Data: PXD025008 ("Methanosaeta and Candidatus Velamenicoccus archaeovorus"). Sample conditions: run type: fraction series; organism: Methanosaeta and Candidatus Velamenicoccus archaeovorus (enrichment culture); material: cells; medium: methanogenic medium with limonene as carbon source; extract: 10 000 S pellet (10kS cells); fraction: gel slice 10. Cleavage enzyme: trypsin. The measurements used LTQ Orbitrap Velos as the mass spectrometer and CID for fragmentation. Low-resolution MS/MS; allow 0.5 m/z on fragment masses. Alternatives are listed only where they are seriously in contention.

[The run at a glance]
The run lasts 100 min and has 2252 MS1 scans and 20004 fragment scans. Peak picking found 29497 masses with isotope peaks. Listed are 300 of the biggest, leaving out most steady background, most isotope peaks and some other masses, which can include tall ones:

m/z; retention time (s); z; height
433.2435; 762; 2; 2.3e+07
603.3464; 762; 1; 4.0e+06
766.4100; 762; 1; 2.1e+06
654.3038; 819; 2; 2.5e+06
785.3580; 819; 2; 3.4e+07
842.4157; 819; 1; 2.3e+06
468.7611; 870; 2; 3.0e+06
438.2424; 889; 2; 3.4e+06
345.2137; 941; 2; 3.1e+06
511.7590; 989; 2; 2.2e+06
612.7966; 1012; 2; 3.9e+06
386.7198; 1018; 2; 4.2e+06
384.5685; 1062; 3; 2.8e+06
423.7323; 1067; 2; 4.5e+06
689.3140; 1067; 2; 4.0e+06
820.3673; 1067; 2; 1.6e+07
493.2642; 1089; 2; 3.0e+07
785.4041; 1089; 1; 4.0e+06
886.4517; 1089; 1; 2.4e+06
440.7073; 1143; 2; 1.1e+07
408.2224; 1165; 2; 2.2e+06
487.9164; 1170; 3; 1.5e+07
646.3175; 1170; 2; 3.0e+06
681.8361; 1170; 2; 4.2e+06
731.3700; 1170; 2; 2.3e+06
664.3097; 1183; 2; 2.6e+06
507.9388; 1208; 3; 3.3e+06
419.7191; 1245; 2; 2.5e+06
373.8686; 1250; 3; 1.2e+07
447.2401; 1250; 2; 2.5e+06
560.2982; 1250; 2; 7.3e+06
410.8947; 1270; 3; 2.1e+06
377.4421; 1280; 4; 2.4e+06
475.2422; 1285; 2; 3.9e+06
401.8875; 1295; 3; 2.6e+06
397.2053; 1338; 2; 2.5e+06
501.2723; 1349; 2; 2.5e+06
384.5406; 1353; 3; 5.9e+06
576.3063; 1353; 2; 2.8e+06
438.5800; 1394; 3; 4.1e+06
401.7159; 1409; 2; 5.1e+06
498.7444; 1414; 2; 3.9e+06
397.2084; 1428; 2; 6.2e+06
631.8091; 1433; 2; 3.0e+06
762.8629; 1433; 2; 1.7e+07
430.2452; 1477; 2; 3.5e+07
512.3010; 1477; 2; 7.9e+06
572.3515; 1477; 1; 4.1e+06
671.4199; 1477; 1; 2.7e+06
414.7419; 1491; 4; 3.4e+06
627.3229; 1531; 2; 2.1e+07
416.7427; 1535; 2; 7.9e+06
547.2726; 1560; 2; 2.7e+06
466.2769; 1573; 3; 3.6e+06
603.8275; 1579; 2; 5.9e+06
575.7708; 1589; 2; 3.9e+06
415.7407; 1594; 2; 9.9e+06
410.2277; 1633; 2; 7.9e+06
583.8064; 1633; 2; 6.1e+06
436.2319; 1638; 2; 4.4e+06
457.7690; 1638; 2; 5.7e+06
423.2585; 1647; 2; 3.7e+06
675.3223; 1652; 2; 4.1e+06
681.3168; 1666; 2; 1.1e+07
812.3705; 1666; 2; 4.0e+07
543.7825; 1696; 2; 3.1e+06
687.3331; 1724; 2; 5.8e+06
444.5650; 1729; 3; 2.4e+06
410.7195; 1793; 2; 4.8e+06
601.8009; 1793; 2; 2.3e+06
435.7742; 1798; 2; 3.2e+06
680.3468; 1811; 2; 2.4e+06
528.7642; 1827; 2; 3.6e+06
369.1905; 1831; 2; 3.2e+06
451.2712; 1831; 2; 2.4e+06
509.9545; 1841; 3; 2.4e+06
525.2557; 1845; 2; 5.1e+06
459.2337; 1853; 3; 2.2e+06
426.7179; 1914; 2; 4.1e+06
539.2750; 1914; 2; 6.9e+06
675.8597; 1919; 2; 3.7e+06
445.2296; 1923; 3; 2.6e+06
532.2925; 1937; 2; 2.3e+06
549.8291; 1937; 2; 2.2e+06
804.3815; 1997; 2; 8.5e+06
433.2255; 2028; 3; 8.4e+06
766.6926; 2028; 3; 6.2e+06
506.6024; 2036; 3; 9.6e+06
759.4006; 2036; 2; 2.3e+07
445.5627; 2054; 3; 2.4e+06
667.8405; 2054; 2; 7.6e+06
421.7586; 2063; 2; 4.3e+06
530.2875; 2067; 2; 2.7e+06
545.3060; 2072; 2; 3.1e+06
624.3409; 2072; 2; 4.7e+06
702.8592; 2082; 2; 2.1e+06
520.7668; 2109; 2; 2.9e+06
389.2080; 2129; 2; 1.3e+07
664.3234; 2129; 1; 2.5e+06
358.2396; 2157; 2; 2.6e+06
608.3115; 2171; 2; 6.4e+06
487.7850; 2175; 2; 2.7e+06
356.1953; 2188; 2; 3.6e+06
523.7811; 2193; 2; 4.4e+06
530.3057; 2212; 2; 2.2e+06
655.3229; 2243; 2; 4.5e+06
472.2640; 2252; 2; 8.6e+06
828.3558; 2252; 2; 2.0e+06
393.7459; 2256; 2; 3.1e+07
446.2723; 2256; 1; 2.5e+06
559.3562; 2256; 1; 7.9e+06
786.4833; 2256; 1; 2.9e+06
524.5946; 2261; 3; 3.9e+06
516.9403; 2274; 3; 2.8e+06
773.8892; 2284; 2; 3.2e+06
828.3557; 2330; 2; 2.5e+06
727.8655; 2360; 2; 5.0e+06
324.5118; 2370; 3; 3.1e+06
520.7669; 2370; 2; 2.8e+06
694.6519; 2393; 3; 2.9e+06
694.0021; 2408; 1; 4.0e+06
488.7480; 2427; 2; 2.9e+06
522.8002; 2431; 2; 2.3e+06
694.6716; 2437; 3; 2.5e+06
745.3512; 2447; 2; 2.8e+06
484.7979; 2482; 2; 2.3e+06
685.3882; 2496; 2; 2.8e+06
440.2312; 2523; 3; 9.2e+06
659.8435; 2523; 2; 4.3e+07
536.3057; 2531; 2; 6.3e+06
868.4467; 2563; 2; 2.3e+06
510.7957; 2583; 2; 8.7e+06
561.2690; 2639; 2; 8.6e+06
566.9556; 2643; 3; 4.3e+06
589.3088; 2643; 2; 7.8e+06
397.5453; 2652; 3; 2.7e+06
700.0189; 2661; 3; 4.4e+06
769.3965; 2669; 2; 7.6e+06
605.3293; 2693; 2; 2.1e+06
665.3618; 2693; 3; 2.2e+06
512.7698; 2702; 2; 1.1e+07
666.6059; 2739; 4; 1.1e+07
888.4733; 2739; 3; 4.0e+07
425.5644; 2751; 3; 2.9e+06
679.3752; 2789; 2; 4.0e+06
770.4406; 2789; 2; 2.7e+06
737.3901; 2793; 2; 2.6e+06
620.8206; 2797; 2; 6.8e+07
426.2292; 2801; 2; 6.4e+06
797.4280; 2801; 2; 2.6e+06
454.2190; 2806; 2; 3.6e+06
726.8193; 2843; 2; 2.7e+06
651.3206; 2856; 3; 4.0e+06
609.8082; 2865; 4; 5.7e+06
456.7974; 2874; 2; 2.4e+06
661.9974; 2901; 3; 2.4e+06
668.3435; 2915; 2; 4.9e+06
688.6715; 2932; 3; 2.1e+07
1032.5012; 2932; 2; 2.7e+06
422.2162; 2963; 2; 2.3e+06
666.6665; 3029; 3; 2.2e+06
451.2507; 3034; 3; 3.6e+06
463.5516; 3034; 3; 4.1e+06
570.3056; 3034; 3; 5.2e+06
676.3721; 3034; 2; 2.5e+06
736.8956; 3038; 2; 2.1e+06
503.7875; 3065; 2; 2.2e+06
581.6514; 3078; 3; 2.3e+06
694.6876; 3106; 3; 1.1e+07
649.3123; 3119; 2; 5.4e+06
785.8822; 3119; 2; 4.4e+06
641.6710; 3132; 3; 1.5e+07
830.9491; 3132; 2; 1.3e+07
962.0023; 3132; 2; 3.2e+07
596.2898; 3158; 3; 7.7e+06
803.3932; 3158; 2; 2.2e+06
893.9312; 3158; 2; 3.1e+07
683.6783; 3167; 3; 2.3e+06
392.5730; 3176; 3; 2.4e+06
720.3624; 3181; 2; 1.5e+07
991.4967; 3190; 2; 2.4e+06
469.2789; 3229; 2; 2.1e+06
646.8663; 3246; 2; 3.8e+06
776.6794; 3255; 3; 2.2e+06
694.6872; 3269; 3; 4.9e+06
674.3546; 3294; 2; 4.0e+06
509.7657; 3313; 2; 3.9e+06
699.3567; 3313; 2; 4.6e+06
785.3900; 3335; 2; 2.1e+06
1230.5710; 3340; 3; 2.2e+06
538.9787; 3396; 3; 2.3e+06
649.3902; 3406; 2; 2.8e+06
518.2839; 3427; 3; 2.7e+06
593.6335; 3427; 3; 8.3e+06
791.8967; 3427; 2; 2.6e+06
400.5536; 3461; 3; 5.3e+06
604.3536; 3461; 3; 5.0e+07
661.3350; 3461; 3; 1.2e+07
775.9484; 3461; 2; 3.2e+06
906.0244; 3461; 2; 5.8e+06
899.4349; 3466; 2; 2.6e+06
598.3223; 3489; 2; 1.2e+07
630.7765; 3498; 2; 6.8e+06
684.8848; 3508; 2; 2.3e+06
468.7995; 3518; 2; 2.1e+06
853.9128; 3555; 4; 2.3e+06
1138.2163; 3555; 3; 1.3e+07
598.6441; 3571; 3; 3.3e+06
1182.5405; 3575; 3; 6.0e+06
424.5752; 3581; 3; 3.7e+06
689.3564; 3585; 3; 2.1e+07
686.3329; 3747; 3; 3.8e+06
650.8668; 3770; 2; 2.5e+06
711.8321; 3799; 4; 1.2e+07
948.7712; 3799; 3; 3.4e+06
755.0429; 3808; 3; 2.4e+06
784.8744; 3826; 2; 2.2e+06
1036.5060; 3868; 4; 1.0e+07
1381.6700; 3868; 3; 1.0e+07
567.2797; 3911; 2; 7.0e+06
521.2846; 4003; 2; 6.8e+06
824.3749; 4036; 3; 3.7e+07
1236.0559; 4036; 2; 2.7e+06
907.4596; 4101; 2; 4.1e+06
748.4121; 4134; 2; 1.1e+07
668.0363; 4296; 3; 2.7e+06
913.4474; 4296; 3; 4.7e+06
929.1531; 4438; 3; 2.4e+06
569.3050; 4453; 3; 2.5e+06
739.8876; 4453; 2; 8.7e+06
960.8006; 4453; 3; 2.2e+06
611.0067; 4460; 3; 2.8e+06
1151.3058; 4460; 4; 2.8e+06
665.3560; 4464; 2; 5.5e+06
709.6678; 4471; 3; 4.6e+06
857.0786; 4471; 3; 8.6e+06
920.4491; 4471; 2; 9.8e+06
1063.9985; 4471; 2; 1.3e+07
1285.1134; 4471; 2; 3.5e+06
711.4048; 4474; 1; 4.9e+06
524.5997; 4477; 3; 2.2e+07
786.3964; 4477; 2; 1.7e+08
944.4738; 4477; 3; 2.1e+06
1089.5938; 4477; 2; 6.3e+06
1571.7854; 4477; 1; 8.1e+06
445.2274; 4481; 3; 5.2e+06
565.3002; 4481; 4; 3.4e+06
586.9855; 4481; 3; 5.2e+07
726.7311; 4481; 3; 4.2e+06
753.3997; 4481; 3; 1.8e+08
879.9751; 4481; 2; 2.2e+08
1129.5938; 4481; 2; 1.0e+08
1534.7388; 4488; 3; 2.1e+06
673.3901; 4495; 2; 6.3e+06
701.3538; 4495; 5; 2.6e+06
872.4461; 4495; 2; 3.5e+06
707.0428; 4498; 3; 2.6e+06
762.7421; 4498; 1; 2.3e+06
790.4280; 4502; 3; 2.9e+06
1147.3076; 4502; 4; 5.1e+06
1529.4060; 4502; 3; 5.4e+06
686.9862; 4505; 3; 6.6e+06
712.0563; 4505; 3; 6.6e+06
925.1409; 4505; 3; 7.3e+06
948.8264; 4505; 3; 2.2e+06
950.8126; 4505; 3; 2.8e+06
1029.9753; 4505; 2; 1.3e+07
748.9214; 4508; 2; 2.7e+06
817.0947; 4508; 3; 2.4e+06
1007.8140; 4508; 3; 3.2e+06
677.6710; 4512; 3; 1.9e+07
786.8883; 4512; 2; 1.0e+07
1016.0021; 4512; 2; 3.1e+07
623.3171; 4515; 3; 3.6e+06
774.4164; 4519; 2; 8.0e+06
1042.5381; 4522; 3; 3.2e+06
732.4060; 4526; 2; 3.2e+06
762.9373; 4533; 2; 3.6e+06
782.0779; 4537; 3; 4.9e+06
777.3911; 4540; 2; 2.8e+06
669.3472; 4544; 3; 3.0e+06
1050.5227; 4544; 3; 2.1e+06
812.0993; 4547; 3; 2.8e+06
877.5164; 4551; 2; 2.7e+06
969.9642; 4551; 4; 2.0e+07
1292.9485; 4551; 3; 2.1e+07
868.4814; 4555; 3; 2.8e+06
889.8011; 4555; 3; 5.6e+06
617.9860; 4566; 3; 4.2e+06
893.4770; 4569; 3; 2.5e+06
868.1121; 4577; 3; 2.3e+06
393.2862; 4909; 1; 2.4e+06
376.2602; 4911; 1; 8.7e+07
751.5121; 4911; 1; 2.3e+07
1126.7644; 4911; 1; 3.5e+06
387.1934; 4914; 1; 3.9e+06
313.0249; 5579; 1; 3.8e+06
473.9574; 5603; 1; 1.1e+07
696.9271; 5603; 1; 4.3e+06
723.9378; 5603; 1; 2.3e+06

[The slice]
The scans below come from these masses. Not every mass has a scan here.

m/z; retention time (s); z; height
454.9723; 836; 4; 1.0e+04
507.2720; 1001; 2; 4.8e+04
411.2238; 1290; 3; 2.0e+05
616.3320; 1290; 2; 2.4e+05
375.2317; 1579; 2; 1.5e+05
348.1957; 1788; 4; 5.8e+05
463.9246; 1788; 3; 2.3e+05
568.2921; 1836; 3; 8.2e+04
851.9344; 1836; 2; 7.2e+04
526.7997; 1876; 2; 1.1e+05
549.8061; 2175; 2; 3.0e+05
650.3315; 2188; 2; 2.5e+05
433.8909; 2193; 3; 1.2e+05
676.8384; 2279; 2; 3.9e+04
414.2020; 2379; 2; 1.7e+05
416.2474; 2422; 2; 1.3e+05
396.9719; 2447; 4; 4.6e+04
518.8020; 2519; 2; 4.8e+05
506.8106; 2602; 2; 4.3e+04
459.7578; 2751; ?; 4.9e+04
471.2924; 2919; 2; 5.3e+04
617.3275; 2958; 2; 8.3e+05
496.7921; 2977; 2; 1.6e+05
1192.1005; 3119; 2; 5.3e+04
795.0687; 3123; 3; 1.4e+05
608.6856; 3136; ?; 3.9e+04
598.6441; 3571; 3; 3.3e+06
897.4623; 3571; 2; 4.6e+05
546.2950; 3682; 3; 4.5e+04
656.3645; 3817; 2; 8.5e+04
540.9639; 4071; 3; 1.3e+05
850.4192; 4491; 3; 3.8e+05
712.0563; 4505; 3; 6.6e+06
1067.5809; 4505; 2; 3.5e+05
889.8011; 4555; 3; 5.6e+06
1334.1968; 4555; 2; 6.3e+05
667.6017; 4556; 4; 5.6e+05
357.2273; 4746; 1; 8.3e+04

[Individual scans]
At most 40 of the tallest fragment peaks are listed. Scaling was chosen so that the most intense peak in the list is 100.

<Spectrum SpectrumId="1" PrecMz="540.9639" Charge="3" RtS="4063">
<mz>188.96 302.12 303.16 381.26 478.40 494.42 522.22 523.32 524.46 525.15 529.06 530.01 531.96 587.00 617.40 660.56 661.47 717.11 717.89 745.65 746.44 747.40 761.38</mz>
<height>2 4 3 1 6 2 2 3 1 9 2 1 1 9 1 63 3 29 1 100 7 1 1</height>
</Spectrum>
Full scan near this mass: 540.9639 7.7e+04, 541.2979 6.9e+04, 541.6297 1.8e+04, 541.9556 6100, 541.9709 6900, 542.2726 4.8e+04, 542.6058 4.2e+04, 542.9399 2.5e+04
Annotation:
587.00: y(10)++
660.56: y(11)++
717.11: y(12)++
478.40: y(12)+++
745.65: y(13)++
188.96: b(2)
302.12: b(3)
747.40: b(7)
Matches:
1) MGIFNAIITIEDRK (confident)

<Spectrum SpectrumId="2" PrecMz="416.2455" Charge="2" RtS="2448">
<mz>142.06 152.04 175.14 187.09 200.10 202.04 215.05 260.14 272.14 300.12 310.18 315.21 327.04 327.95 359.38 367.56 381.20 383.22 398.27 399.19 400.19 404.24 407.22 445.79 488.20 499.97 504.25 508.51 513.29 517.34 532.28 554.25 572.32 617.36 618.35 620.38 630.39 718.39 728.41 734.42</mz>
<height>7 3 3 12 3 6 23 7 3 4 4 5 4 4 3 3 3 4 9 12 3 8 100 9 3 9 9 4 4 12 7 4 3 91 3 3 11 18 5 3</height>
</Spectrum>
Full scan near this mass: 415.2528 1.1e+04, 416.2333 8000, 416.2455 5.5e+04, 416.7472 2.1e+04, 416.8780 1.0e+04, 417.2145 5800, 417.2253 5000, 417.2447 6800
Annotation:
260.14: y(2)
504.25: y(4)
617.36: y(5)
718.39: y(6)
215.05: b(2)
572.32: b(5)
310.18: b(3)-H2O
554.25: b(5)-H2O
187.09: a(2)
407.22: parent-H2O++
618.35: y(5) isotope
Matches:
1) LTLDELK (probable)

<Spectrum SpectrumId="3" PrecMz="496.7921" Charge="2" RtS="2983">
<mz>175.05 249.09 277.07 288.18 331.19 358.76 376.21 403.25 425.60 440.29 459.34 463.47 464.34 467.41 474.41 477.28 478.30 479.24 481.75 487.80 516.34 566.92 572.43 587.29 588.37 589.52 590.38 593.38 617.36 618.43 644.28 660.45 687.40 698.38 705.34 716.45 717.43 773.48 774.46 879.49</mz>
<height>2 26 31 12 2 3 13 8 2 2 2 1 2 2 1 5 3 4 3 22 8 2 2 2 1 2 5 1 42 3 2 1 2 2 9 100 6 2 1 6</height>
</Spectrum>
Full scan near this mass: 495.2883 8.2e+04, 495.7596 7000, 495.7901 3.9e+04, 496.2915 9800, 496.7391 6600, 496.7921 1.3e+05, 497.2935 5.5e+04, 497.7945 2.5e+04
Annotation:
288.18: y(2)
403.25: y(3)
516.34: y(4)
617.36: y(5)
716.45: y(6)
358.76: y(6)++
879.49: y(7)
277.07: b(2)
376.21: b(3)
477.28: b(4)
590.38: b(5)
705.34: b(6)
698.38: y(6)-H2O
459.34: b(4)-H2O
687.40: b(6)-H2O
249.09: a(2)
487.80: parent-H2O++
618.43: y(5) isotope
717.43: y(6) isotope
Matches:
1) LYVTLDIR (confident)

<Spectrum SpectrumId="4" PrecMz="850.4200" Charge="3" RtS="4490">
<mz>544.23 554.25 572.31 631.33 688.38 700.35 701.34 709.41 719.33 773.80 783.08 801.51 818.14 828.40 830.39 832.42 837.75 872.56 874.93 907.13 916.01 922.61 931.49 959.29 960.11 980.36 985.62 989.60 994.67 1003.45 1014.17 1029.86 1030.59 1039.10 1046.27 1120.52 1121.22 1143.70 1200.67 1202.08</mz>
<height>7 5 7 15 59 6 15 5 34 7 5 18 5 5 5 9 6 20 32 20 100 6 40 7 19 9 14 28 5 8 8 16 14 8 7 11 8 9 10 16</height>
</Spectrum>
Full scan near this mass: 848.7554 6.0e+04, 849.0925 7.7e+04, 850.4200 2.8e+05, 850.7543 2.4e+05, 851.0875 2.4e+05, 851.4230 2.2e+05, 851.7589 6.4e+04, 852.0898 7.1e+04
Annotation:
631.33: y(5)
688.38: y(6)
801.51: y(7)
872.56: y(8)
985.62: y(9)
916.01: y(16)++
989.60: y(17)++
1046.27: y(18)++
572.31: b(5)
719.33: b(6)
709.41: b(12)++
783.08: b(13)++
874.93: b(15)++
931.49: b(16)++
960.11: b(17)++
1003.45: b(18)++
1039.10: b(19)++
1120.52: b(20)++
907.13: y(16)-H2O++
554.25: b(5)-H2O
700.35: b(12)-H2O++
830.39: b(14)-H2O++
922.61: b(16)-H2O++
994.67: b(18)-H2O++
Matches:
1) ESLELFPEDQQTFLALGSAYYK (probable)

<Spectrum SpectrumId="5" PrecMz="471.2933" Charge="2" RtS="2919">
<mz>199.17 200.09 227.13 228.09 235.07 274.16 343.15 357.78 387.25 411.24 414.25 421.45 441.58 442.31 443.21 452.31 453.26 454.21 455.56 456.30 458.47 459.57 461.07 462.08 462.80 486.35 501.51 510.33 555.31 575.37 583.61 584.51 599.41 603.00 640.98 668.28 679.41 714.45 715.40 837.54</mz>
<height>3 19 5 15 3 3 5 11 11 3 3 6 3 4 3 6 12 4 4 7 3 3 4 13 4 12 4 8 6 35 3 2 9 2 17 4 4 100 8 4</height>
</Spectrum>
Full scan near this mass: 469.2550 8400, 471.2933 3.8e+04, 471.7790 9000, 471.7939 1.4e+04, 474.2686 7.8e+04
Annotation:
274.16: y(2)
387.25: y(3)
486.35: y(4)
599.41: y(5)
714.45: y(6)
357.78: y(6)++
414.25: y(7)++
228.09: b(2)
343.15: b(3)
456.30: b(4)
555.31: b(5)
668.28: b(6)
200.09: a(2)
462.08: parent-H2O++
715.40: y(6) isotope
Matches:
1) NIDLVIVR (confident)

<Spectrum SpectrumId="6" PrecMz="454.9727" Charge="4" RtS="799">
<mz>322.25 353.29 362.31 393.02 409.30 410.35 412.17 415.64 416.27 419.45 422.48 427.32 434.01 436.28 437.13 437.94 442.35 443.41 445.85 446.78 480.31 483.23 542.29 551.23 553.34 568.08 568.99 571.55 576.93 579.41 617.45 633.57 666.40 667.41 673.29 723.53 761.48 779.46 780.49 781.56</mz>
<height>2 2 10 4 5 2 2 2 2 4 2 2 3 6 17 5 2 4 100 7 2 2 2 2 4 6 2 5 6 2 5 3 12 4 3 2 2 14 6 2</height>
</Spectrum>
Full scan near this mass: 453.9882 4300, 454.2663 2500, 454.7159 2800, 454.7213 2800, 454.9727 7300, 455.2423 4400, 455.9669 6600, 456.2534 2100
Annotation: no ion series assigned
Matches: unidentified

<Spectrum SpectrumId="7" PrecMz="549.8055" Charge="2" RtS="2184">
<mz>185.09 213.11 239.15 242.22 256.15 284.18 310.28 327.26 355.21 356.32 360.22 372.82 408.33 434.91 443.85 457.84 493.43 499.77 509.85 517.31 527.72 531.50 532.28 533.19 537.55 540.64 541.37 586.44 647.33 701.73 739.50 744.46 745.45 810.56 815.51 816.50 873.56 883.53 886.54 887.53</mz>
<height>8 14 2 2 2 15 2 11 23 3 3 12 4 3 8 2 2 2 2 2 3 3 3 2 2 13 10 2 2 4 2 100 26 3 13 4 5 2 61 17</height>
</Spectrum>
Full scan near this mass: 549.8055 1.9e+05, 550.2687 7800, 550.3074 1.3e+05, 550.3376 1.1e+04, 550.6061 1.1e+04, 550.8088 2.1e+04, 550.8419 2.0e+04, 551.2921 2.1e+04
Annotation:
360.22: y(3)
744.46: y(6)
372.82: y(6)++
815.51: y(7)
408.33: y(7)++
886.54: y(8)
443.85: y(8)++
493.43: y(9)++
213.11: b(2)
284.18: b(3)
355.21: b(4)
739.50: b(7)
810.56: b(8)
185.09: a(2)
256.15: a(3)
327.26: a(4)
540.64: parent-H2O++
356.32: b(4) isotope
745.45: y(6) isotope
816.50: y(7) isotope
887.53: y(8) isotope
Matches:
1) LVAAPTWANR (confident)

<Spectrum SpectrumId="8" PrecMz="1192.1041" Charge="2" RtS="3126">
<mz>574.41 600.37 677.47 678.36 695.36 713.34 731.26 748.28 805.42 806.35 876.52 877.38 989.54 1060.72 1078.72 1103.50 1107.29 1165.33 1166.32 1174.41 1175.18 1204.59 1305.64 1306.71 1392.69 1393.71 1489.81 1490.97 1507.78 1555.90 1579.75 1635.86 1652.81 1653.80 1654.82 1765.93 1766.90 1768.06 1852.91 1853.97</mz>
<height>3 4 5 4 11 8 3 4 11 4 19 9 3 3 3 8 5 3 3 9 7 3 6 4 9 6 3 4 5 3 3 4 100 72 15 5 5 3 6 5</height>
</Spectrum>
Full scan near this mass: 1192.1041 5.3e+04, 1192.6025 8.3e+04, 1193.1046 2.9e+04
Annotation:
574.41: y(5)
748.28: y(6)
805.42: y(7)
876.52: y(8)
989.54: y(9)
1103.50: y(10)
1204.59: y(11)
1305.64: y(12)
1392.69: y(13)
1555.90: y(14)
1652.81: y(15)
1765.93: y(16)
1107.29: y(21)++
1507.78: b(15)
1635.86: b(17)
600.37: b(7)-H2O
713.34: b(8)-H2O
1489.81: b(15)-H2O
806.35: y(7) isotope
877.38: y(8) isotope
1306.71: y(12) isotope
1393.71: y(13) isotope
1653.80: y(15) isotope
1766.90: y(16) isotope
Matches:
1) GIGTTTSLPYSTTNIAGC[+71.0371]ANTLR (confident)

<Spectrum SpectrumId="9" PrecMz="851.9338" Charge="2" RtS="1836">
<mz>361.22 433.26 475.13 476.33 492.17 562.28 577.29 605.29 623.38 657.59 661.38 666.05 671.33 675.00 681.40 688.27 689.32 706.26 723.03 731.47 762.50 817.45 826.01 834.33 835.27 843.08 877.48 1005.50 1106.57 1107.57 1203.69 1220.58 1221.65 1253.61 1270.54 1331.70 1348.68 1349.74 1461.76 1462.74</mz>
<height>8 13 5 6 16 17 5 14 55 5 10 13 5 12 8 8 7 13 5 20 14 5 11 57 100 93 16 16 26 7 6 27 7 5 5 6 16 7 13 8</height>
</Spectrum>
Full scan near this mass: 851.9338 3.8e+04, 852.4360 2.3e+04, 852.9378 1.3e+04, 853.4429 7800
Annotation:
433.26: y(4)
562.28: y(5)
661.38: y(6)
762.50: y(7)
877.48: y(8)
1005.50: y(9)
1106.57: y(10)
1220.58: y(11)
1348.68: y(12)
675.00: y(12)++
1461.76: y(13)
731.47: y(13)++
1270.54: b(11)
1203.69: y(11)-NH3
1331.70: y(12)-NH3
666.05: y(12)-H2O++
681.40: b(6)-NH3
1253.61: b(11)-NH3
843.08: parent-H2O++
1107.57: y(10) isotope
1221.65: y(11) isotope
1349.74: y(12) isotope
1462.74: y(13) isotope
Matches:
1) QIIQNTQDTVESQAK (confident)

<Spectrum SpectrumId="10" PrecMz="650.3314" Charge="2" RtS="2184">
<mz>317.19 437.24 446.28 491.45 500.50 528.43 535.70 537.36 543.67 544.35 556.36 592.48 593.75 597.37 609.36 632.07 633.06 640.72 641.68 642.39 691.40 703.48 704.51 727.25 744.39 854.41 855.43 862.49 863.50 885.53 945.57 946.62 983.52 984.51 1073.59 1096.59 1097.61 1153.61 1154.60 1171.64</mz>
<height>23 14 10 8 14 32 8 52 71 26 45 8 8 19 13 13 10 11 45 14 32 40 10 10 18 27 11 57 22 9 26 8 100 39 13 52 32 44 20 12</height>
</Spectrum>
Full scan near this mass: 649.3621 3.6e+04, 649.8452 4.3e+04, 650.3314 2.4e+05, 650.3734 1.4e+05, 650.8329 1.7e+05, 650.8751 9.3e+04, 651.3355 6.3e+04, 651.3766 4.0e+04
Annotation:
317.19: y(3)
446.28: y(4)
609.36: y(5)
885.53: y(7)
528.43: b(4)
691.40: b(5)
854.41: b(6)
983.52: b(7)
1096.59: b(8)
1153.61: b(9)
592.48: y(5)-NH3
641.68: parent-H2O++
855.43: b(6) isotope
984.51: b(7) isotope
1097.61: b(8) isotope
1154.60: b(9) isotope
Matches:
1) REELYYELGK (confident)

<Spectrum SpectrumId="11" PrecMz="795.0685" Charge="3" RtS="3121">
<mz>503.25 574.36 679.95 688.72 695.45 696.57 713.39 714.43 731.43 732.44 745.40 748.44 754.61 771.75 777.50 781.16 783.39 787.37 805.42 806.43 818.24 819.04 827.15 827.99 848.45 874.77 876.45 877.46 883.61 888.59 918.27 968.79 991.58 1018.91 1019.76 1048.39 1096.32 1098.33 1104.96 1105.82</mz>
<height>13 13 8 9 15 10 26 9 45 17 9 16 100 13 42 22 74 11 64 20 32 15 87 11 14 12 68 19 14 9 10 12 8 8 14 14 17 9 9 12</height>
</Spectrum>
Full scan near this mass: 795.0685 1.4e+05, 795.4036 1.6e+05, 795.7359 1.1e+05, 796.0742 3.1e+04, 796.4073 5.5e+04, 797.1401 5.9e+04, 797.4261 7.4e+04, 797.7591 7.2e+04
Same neutral mass as scan 8, at another charge and at about the same time. The peaks in common include scan 8's y(5), y(6), y(7) and y(8).
Annotation:
503.25: y(4)
574.36: y(5)
748.44: y(6)
805.42: y(7)
876.45: y(8)
827.15: y(15)++
883.61: y(16)++
731.43: b(8)
991.58: b(10)
754.61: b(15)++
818.24: b(17)++
787.37: y(7)-H2O
1018.91: y(19)-H2O++
713.39: b(8)-H2O
745.40: b(15)-H2O++
781.16: b(16)-H2O++
714.43: b(8)-H2O isotope
732.44: b(8) isotope
806.43: y(7) isotope
877.46: y(8) isotope
Matches:
1) GIGTTTSLPYSTTNIAGC[+71.0371]ANTLR (probable)

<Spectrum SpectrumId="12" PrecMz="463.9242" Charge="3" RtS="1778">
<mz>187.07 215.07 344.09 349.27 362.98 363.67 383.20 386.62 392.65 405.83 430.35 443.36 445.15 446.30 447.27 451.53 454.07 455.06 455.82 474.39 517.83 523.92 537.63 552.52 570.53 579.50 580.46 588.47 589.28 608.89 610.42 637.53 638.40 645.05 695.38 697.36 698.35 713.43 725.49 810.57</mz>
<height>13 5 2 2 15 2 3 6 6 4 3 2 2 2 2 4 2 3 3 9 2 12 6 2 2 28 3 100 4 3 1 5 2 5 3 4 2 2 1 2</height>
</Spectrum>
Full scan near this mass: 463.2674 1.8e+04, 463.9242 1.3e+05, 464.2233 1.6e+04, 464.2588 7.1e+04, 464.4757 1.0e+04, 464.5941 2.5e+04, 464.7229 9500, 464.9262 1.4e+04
Annotation:
383.20: y(3)
697.36: y(6)
474.39: y(8)++
523.92: y(9)++
588.47: y(10)++
645.05: y(11)++
215.07: b(2)
579.50: y(10)-H2O++
187.07: a(2)
698.35: y(6) isotope
Matches:
1) TIEVHLSNIHAR (confident)

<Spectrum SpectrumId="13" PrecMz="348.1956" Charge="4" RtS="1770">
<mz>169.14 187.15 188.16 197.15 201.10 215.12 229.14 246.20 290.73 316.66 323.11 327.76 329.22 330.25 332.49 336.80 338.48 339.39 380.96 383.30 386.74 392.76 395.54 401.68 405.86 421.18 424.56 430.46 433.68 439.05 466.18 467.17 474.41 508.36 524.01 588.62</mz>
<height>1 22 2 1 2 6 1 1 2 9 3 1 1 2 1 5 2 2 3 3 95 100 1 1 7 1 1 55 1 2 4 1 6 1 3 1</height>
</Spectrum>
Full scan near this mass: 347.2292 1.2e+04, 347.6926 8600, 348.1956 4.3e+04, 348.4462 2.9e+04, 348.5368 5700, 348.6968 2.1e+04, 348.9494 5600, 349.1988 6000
The same neutral mass as scan 12, in a different charge state and at about the same time. Recurring here: that scan's b(2), y(3), y(8)++ and y(9)++.
Annotation:
383.30: y(3)
405.86: y(7)++
474.41: y(8)++
316.66: y(8)+++
524.01: y(9)++
392.76: y(10)+++
430.46: y(11)+++
215.12: b(2)
386.74: y(10)-H2O+++
187.15: a(2)
Matches:
1) TIEVHLSNIHAR (confident)

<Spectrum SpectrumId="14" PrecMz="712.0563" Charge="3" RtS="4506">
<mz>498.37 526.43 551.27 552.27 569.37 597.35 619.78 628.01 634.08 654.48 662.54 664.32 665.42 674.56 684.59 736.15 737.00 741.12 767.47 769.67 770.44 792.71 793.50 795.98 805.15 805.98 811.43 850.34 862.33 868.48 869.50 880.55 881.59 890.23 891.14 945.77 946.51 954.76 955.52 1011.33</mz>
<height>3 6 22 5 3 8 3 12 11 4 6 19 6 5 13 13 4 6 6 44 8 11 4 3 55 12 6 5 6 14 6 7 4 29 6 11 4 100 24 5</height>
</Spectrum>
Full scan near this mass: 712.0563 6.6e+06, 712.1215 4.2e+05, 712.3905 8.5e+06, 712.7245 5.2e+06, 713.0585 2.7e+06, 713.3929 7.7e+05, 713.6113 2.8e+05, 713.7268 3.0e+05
Annotation:
551.27: y(4)
664.32: y(5)
811.43: y(6)
868.48: y(7)
628.01: y(10)++
684.59: y(11)++
741.12: y(12)++
769.67: y(13)++
805.15: y(14)++
890.23: y(16)++
954.76: y(17)++
526.43: b(5)
597.35: b(6)
654.48: b(7)
767.47: b(8)
880.55: b(9)
634.08: b(12)++
662.54: b(13)++
736.15: b(14)++
792.71: b(15)++
498.37: a(5)
552.27: y(4) isotope
665.42: y(5) isotope
869.50: y(7) isotope
881.59: b(9) isotope
Matches:
1) LLEGIAGILKEEGFIDNFR (confident)

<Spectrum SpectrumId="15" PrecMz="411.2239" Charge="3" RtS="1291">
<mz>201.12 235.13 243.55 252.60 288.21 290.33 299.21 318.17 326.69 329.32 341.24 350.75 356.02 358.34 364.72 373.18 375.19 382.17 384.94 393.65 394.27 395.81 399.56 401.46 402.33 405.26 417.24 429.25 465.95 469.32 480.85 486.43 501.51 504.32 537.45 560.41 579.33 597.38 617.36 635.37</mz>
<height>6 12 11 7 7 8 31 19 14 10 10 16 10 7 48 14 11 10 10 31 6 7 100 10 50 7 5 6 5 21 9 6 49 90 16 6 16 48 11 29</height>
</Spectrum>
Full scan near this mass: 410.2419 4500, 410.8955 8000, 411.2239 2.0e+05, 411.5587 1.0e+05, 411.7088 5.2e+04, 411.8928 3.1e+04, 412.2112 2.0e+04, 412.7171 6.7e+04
Annotation:
288.21: y(2)
417.24: y(3)
504.32: y(4)
252.60: y(4)++
635.37: y(5)
318.17: y(5)++
382.17: y(6)++
341.24: b(3)
469.32: b(4)
235.13: b(4)++
597.38: b(5)
299.21: b(5)++
364.72: b(6)++
617.36: y(5)-H2O
373.18: y(6)-H2O++
579.33: b(5)-H2O
290.33: b(5)-H2O++
405.26: parent-H2O+++
Matches:
1) RLAQQMSEIR (confident)

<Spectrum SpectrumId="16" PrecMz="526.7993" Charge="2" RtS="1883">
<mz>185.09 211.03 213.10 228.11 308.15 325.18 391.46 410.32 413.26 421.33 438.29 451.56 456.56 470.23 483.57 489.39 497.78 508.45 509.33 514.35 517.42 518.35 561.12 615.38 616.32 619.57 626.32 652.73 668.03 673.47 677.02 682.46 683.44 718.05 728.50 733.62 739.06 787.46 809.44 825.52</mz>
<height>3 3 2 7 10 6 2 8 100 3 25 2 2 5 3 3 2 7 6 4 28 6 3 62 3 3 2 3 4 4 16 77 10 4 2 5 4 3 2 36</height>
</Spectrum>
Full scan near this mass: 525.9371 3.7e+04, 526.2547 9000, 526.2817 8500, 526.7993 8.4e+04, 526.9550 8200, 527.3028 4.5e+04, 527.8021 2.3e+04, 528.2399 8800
Annotation:
615.38: y(5)
728.50: y(6)
825.52: y(7)
413.26: y(7)++
228.11: b(2)
325.18: b(3)
438.29: b(4)
517.42: b(5)-H2O
410.32: a(4)
308.15: b(3)-NH3 or y(5)++
616.32: y(5) isotope
Matches:
1) INPLPPVM[+15.9949]R (confident)

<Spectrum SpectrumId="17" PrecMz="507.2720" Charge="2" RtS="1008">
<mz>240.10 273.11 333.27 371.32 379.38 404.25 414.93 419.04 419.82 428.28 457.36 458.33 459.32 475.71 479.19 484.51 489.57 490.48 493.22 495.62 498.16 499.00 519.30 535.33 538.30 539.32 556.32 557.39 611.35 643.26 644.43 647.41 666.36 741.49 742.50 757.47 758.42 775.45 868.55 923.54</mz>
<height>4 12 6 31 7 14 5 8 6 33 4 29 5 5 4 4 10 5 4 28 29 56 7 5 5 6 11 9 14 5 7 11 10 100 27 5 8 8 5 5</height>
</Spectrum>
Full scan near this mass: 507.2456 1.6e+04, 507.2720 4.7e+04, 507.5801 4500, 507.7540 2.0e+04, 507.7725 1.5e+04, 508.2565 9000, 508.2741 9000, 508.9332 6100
Annotation:
371.32: y(3)
458.33: y(4)
557.39: y(5)
644.43: y(6)
741.49: y(7)
428.28: y(8)++
273.11: b(3)
556.32: b(6)
643.26: b(7)
538.30: b(6)-H2O
498.16: parent-H2O++
459.32: y(4) isotope
742.50: y(7) isotope
Matches:
1) TGNPSVSPVR (confident)

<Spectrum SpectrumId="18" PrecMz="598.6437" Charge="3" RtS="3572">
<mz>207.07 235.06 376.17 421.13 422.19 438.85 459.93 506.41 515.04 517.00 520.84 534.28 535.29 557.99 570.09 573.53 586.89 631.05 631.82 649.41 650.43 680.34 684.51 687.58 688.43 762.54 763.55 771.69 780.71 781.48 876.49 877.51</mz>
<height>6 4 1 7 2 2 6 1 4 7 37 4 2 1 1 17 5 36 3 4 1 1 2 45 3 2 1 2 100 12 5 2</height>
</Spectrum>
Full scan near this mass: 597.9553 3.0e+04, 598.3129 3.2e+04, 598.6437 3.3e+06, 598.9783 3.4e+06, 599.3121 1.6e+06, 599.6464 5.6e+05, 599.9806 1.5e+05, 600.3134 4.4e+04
Annotation:
876.49: y(8)
438.85: y(8)++
517.00: y(9)++
573.53: y(10)++
631.05: y(11)++
687.58: y(12)++
780.71: y(13)++
520.84: y(13)+++
235.06: b(2)
421.13: b(3)
534.28: b(4)
649.41: b(5)
762.54: b(6)
459.93: b(7)++
207.07: a(2)
422.19: b(3) isotope
535.29: b(4) isotope
650.43: b(5) isotope
763.55: b(6) isotope
877.51: y(8) isotope
Matches:
1) SFWIDIRPVSTTESR (confident)

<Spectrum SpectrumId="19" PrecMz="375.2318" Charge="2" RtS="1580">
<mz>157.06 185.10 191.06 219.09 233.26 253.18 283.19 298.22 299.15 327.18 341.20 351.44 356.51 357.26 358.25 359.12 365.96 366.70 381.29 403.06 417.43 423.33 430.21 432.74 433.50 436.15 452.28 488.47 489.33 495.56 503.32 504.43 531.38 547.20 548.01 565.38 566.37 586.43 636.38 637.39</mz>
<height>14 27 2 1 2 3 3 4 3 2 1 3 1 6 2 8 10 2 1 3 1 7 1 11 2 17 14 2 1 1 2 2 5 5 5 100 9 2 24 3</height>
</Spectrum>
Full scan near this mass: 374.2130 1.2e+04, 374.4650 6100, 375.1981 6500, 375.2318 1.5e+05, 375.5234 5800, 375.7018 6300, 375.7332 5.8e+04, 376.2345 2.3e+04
Annotation:
452.28: y(4)
565.38: y(5)
283.19: y(5)++
636.38: y(6)
185.10: b(2)
298.22: b(3)
157.06: a(2)
566.37: y(5) isotope
637.39: y(6) isotope
Matches:
1) IALAYAK (likely)

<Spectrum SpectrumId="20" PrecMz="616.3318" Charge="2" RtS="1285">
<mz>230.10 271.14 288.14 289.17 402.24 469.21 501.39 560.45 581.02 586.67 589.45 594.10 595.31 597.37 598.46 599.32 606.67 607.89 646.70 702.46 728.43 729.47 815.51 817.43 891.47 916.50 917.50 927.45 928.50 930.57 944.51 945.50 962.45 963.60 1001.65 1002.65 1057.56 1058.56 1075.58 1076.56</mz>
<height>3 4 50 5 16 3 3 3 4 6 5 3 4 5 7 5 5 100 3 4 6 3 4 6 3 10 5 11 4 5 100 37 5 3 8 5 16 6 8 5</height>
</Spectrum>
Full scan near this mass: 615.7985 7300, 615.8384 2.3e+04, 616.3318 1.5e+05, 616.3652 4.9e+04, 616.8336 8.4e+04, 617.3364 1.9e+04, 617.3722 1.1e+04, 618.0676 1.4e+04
The same neutral mass as scan 15, in a different charge state and at about the same time. Shared peaks include that scan's b(4), b(5) and y(2).
Annotation:
288.14: y(2)
891.47: y(7)
962.45: y(8)
1075.58: y(9)
469.21: b(4)
597.37: b(5)
728.43: b(6)
815.51: b(7)
944.51: b(8)
1057.56: b(9)
271.14: y(2)-NH3
927.45: b(8)-NH3
916.50: a(8)
729.47: b(6) isotope
928.50: b(8)-NH3 isotope
945.50: b(8) isotope
963.60: y(8) isotope
1076.56: y(9) isotope
Matches:
1) RLAQQMSEIR (confident)

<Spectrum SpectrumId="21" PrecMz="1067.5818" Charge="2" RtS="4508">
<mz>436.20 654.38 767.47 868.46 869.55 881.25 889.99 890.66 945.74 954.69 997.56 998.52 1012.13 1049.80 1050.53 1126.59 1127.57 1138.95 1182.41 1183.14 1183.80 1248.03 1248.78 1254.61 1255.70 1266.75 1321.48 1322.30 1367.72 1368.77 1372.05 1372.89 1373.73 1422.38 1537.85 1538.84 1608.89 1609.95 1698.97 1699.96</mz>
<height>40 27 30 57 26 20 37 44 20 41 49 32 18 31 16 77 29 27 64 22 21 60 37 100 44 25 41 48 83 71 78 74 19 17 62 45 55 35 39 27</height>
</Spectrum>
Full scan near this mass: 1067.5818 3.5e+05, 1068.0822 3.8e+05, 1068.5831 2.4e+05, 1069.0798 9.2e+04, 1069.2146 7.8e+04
Same neutral mass as scan 14, in a different charge state and at about the same time. Shared peaks include scan 14's b(7), b(8), y(7), y(16)++ and y(17)++.
Annotation:
436.20: y(3)
868.46: y(7)
997.56: y(8)
1126.59: y(9)
1254.61: y(10)
1367.72: y(11)
1537.85: y(13)
1608.89: y(14)
889.99: y(16)++
954.69: y(17)++
654.38: b(7)
767.47: b(8)
1266.75: b(12)
1698.97: b(16)
881.25: y(16)-H2O++
945.74: y(17)-H2O++
869.55: y(7) isotope
998.52: y(8) isotope
1127.57: y(9) isotope
1255.70: y(10) isotope
1368.77: y(11) isotope
1538.84: y(13) isotope
1609.95: y(14) isotope
1699.96: b(16) isotope
Matches:
1) LLEGIAGILKEEGFIDNFR (confident)

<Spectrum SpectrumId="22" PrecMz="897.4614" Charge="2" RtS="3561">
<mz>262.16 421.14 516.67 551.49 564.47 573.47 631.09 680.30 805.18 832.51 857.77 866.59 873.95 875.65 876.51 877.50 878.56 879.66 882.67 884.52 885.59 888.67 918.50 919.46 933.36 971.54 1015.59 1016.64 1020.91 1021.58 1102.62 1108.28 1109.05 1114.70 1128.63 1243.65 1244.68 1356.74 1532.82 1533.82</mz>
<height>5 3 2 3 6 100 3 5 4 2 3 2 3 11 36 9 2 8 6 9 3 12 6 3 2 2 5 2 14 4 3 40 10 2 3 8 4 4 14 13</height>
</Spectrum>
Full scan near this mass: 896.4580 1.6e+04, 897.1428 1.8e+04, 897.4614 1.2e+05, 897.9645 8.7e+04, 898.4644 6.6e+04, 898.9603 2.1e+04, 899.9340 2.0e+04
The same neutral mass as scan 18, at another charge and at about the same time. Shared peaks include scan 18's b(3), y(8), y(10)++ and y(11)++.
Annotation:
262.16: y(2)
680.30: y(6)
876.51: y(8)
573.47: y(10)++
631.09: y(11)++
421.14: b(3)
918.50: b(7)
1114.70: b(9)
1532.82: b(13)
1128.63: y(10)-NH3
564.47: y(10)-H2O++
1243.65: y(11)-NH3
1356.74: y(12)-NH3
888.67: parent-H2O++
877.50: y(8) isotope
919.46: b(7) isotope
1244.68: y(11)-NH3 isotope
1533.82: b(13) isotope
Matches:
1) SFWIDIRPVSTTESR (confident)

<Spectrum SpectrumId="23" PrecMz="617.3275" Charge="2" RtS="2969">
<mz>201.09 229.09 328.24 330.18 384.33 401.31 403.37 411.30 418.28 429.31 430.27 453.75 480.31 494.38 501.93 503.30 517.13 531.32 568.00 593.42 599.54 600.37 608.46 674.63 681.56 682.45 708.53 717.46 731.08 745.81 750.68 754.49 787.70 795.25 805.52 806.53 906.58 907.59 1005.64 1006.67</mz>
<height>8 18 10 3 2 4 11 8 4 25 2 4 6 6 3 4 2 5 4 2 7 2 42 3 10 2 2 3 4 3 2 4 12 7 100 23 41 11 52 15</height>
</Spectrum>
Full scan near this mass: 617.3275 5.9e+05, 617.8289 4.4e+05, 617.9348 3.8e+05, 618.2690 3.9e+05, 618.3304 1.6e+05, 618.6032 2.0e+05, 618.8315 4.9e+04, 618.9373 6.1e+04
Annotation:
480.31: y(4)
593.42: y(5)
708.53: y(6)
805.52: y(7)
403.37: y(7)++
906.58: y(8)
453.75: y(8)++
1005.64: y(9)
503.30: y(9)++
568.00: y(10)++
229.09: b(2)
328.24: b(3)
429.31: b(4)
754.49: b(7)
494.38: y(9)-H2O++
411.30: b(4)-H2O
201.09: a(2)
401.31: a(4)
608.46: parent-H2O++
430.27: b(4) isotope
806.53: y(7) isotope
907.59: y(8) isotope
1006.67: y(9) isotope
Matches:
1) VEVTPDLSFAR (confident)

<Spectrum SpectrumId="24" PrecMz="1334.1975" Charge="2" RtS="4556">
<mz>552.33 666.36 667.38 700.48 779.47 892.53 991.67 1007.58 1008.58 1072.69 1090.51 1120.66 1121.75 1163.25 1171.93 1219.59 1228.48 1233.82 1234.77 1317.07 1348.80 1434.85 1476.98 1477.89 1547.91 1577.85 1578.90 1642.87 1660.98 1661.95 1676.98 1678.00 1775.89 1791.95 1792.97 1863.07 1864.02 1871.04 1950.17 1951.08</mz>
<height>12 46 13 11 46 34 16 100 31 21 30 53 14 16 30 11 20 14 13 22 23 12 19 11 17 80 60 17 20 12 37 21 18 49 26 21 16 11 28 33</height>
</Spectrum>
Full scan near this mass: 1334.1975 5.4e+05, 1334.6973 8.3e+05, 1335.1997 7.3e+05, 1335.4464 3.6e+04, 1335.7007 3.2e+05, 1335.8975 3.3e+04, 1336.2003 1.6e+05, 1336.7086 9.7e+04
Annotation:
552.33: y(4)
666.36: y(5)
779.47: y(6)
892.53: y(7)
1007.58: y(8)
1120.66: y(9)
1233.82: y(10)
1348.80: y(11)
1476.98: y(12)
1577.85: y(13)
1676.98: y(14)
1791.95: y(15)
1863.07: y(16)
1950.17: y(17)
1171.93: y(21)++
1228.48: y(22)++
991.67: b(10)
1434.85: b(14)
1547.91: b(15)
1660.98: b(16)
1775.89: b(17)
700.48: b(7)-H2O
1072.69: b(11)-H2O
1642.87: b(16)-H2O
1871.04: b(18)-H2O
1090.51: b(11) or y(20)++
667.38: y(5) isotope
1008.58: y(8) isotope
1121.75: y(9) isotope
1234.77: y(10) isotope
1477.89: y(12) isotope
1578.90: y(13) isotope
1661.95: b(16) isotope
1678.00: y(14) isotope
1792.97: y(15) isotope
1864.02: y(16) isotope
1951.08: y(17) isotope
Matches:
1) VLLYGTASADVTQDIIDLLNNQYK (confident)

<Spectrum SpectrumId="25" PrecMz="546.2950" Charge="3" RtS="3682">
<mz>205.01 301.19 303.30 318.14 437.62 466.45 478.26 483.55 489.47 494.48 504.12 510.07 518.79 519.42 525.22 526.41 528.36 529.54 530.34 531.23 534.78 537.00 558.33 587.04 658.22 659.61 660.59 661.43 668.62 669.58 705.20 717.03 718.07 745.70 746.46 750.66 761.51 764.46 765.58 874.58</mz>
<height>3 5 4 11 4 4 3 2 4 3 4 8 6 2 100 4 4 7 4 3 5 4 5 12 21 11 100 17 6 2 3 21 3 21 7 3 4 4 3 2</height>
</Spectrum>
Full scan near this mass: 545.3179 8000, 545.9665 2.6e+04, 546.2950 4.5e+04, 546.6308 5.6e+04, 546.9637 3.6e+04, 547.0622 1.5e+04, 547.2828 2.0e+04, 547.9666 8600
Against scan 1, this peptide measures about 15.99 Da heavier. Shared peaks include that scan's y(10)++, y(12)++ and y(13)++. Shifted by that mass: that scan's b(2) to 205.01, b(3) to 318.14.
Annotation:
303.30: y(2)
761.51: y(6)
874.58: y(7)
494.48: y(8)++
587.04: y(10)++
717.03: y(12)++
745.70: y(13)++
205.01: b(2)
318.14: b(3)
489.47: b(9)++
660.59: y(11)++ or y(5)
Matches:
1) M[+15.9949]GIFNAIITIEDRK (confident)

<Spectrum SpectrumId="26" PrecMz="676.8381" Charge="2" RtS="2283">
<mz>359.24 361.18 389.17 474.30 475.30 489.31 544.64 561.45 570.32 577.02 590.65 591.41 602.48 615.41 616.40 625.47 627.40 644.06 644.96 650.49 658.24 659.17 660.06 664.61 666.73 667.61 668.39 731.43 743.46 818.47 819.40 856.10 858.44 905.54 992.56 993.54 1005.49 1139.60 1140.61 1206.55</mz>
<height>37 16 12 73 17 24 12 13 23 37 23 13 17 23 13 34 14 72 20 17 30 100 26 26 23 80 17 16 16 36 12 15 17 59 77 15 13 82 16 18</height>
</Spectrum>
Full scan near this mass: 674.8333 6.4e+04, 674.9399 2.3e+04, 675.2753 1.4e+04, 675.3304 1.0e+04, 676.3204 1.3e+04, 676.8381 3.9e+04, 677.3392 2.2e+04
Annotation:
489.31: y(4)
602.48: y(5)
731.43: y(6)
818.47: y(7)
905.54: y(8)
992.56: y(9)
1139.60: y(10)
570.32: y(10)++
627.40: y(11)++
361.18: b(3)
1206.55: b(11)
561.45: y(10)-H2O++
667.61: parent-H2O++
819.40: y(7) isotope
993.54: y(9) isotope
1140.61: y(10) isotope
Matches:
1) VNFSSSELNEVK (confident)

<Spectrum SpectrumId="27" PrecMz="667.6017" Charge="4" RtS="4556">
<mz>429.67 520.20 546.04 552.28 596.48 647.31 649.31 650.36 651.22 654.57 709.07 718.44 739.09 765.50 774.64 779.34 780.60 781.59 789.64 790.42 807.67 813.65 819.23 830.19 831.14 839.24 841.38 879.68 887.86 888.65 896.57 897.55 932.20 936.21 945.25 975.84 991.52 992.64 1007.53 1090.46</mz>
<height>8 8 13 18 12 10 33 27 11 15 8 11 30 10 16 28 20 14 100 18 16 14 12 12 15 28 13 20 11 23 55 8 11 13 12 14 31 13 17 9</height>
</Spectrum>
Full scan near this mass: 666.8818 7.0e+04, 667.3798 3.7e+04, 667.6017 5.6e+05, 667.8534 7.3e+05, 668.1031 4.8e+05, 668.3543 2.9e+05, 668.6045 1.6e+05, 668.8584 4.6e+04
The same neutral mass as scan 24, in a different charge state and at about the same time. Recurring here: scan 24's b(10), y(4), y(6) and y(8).
Annotation:
552.28: y(4)
779.34: y(6)
1007.53: y(8)
739.09: y(12)++
789.64: y(13)++
839.24: y(14)++
896.57: y(15)++
932.20: y(16)++
975.84: y(17)++
647.31: b(6)
718.44: b(7)
991.52: b(10)
596.48: b(12)++
774.64: b(15)++
831.14: b(16)++
888.65: b(17)++
945.25: b(18)++
649.31: y(5)-NH3
709.07: b(14)-H2O++
765.50: b(15)-H2O++
879.68: b(17)-H2O++
936.21: b(18)-H2O++
1090.46: b(11) or y(20)++
992.64: b(10) isotope
Matches:
1) VLLYGTASADVTQDIIDLLNNQYK (probable)

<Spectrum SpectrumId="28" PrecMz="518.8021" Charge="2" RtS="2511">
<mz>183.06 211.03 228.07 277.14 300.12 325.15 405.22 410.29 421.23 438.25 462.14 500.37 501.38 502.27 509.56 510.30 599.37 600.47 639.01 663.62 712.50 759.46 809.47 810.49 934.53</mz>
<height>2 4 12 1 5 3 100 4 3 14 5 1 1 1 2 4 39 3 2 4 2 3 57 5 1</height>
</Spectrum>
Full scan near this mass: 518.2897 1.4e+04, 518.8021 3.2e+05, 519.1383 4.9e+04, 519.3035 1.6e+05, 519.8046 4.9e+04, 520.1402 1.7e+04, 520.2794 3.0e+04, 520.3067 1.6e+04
Relative to scan 16, the neutral mass is about 15.99 Da lighter. Recurring here: scan 16's b(2), b(3) and b(4). Shifted by that mass: that scan's y(5) to 599.37, y(7) to 809.47.
Annotation:
405.22: y(3)
599.37: y(5)
300.12: y(5)++
809.47: y(7)
462.14: y(8)++
228.07: b(2)
325.15: b(3)
438.25: b(4)
211.03: b(2)-NH3
421.23: b(4)-NH3
410.29: a(4)
600.47: y(5) isotope
810.49: y(7) isotope
Matches:
1) INPLPPVMR (confident)

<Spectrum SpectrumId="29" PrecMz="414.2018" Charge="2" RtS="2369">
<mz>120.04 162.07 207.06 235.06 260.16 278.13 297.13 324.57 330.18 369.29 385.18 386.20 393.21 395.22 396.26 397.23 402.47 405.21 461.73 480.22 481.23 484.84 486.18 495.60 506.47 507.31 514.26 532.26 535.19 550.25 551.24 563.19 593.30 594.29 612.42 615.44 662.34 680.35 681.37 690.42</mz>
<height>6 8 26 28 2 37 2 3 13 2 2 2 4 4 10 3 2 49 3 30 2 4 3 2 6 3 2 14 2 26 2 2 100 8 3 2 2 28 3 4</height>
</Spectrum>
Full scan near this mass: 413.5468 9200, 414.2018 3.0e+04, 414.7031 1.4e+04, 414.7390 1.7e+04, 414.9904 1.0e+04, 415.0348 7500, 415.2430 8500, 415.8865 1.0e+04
Annotation:
278.13: y(2)
393.21: y(3)
480.22: y(4)
593.30: y(5)
297.13: y(5)++
680.35: y(6)
235.06: b(2)
550.25: b(5)
260.16: y(2)-H2O
662.34: y(6)-H2O
330.18: b(3)-H2O
532.26: b(5)-H2O
207.06: a(2)
405.21: parent-H2O++
481.23: y(4) isotope
551.24: b(5) isotope
594.29: y(5) isotope
Matches:
1) FSISDMK (confident)

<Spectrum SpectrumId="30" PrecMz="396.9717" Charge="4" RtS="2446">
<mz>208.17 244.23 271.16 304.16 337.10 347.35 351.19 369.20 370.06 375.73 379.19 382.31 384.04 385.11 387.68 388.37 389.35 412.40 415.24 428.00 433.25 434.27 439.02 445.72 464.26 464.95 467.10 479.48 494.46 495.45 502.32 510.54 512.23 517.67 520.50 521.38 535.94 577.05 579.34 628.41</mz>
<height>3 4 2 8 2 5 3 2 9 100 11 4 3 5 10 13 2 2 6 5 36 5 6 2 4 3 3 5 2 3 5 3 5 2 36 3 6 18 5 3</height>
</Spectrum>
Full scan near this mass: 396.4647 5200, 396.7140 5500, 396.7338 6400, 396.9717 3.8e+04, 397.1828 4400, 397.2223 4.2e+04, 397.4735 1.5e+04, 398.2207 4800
Annotation:
304.16: y(2)
433.25: y(3)
271.16: b(2)
628.41: b(5)
520.50: b(8)++
577.05: b(9)++
379.19: b(6)++ or b(9)-H2O+++
434.27: y(3) isotope
Matches:
1) NRPFLKPWIEER (confident)

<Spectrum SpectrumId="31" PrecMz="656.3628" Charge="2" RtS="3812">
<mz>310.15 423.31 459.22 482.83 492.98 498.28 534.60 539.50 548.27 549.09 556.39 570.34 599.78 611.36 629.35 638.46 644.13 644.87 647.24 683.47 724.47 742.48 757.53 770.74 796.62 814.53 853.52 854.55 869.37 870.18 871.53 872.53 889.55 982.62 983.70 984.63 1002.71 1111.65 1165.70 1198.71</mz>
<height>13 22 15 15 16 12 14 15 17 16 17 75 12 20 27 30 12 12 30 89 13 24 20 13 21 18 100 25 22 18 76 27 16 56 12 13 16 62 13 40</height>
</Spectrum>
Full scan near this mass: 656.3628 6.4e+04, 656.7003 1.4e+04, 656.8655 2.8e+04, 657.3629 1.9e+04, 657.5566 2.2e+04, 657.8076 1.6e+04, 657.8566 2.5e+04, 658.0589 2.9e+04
Annotation:
310.15: y(2)
423.31: y(3)
570.34: y(4)
683.47: y(5)
796.62: y(6)
853.52: y(7)
982.62: y(8)
1111.65: y(9)
556.39: y(9)++
1198.71: y(10)
599.78: y(10)++
459.22: b(4)
629.35: b(6)
742.48: b(7)
889.55: b(8)
1002.71: b(9)
1165.70: b(10)
498.28: b(5)-H2O
611.36: b(6)-H2O
724.47: b(7)-H2O
871.53: b(8)-H2O
984.63: b(9)-H2O
647.24: parent-H2O++
854.55: y(7) isotope
872.53: b(8)-H2O isotope
983.70: y(8) isotope
Matches:
1) ISEEGILFLYK (confident)

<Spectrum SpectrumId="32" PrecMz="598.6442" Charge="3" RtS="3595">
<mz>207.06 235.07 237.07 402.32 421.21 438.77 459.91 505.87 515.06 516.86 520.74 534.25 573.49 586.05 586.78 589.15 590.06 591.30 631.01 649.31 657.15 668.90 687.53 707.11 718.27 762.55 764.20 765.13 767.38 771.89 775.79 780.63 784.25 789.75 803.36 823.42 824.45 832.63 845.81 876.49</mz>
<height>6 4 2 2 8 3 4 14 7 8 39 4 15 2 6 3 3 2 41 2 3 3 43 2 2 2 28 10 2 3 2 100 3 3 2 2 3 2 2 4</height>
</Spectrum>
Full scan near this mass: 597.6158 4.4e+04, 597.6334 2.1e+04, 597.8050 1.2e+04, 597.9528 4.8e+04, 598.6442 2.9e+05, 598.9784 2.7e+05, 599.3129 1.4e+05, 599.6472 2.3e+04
The same precursor as scan 18 and at about the same time. Recurring here: that scan's y(8), y(8)++, y(9)++, y(10)++, y(11)++, y(12)++, y(13)++ and y(13)+++.
Annotation:
876.49: y(8)
438.77: y(8)++
516.86: y(9)++
573.49: y(10)++
631.01: y(11)++
687.53: y(12)++
780.63: y(13)++
520.74: y(13)+++
235.07: b(2)
421.21: b(3)
534.25: b(4)
649.31: b(5)
459.91: b(7)++
207.06: a(2)
Matches:
1) SFWIDIRPVSTTESR (confident)

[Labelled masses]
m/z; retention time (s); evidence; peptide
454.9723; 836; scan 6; no label
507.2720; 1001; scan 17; TGNPSVSPVR
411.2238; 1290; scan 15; RLAQQMSEIR
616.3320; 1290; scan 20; RLAQQMSEIR
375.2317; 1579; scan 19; IALAYAK (uncertain)
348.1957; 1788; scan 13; TIEVHLSNIHAR
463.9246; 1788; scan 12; TIEVHLSNIHAR
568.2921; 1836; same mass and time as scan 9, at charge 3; QIIQNTQDTVESQAK
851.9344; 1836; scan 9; QIIQNTQDTVESQAK
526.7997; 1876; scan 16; INPLPPVM[+15.9949]R
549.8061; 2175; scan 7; LVAAPTWANR
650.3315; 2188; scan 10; REELYYELGK
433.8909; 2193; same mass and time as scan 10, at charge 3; REELYYELGK
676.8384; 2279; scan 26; VNFSSSELNEVK
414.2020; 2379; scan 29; FSISDMK
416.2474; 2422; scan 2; LTLDELK
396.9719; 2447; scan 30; NRPFLKPWIEER
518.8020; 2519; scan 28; INPLPPVMR
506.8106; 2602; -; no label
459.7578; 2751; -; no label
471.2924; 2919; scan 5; NIDLVIVR
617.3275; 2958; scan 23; VEVTPDLSFAR
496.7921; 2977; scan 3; LYVTLDIR
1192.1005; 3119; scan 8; GIGTTTSLPYSTTNIAGC[+71.0371]ANTLR
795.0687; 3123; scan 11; GIGTTTSLPYSTTNIAGC[+71.0371]ANTLR
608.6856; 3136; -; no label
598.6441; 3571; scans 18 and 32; SFWIDIRPVSTTESR
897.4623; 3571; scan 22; SFWIDIRPVSTTESR
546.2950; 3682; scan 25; M[+15.9949]GIFNAIITIEDRK
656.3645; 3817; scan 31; ISEEGILFLYK
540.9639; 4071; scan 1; MGIFNAIITIEDRK
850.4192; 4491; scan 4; ESLELFPEDQQTFLALGSAYYK
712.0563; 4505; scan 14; LLEGIAGILKEEGFIDNFR
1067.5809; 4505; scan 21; LLEGIAGILKEEGFIDNFR
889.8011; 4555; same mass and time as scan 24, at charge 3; VLLYGTASADVTQDIIDLLNNQYK
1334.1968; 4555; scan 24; VLLYGTASADVTQDIIDLLNNQYK
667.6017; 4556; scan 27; VLLYGTASADVTQDIIDLLNNQYK
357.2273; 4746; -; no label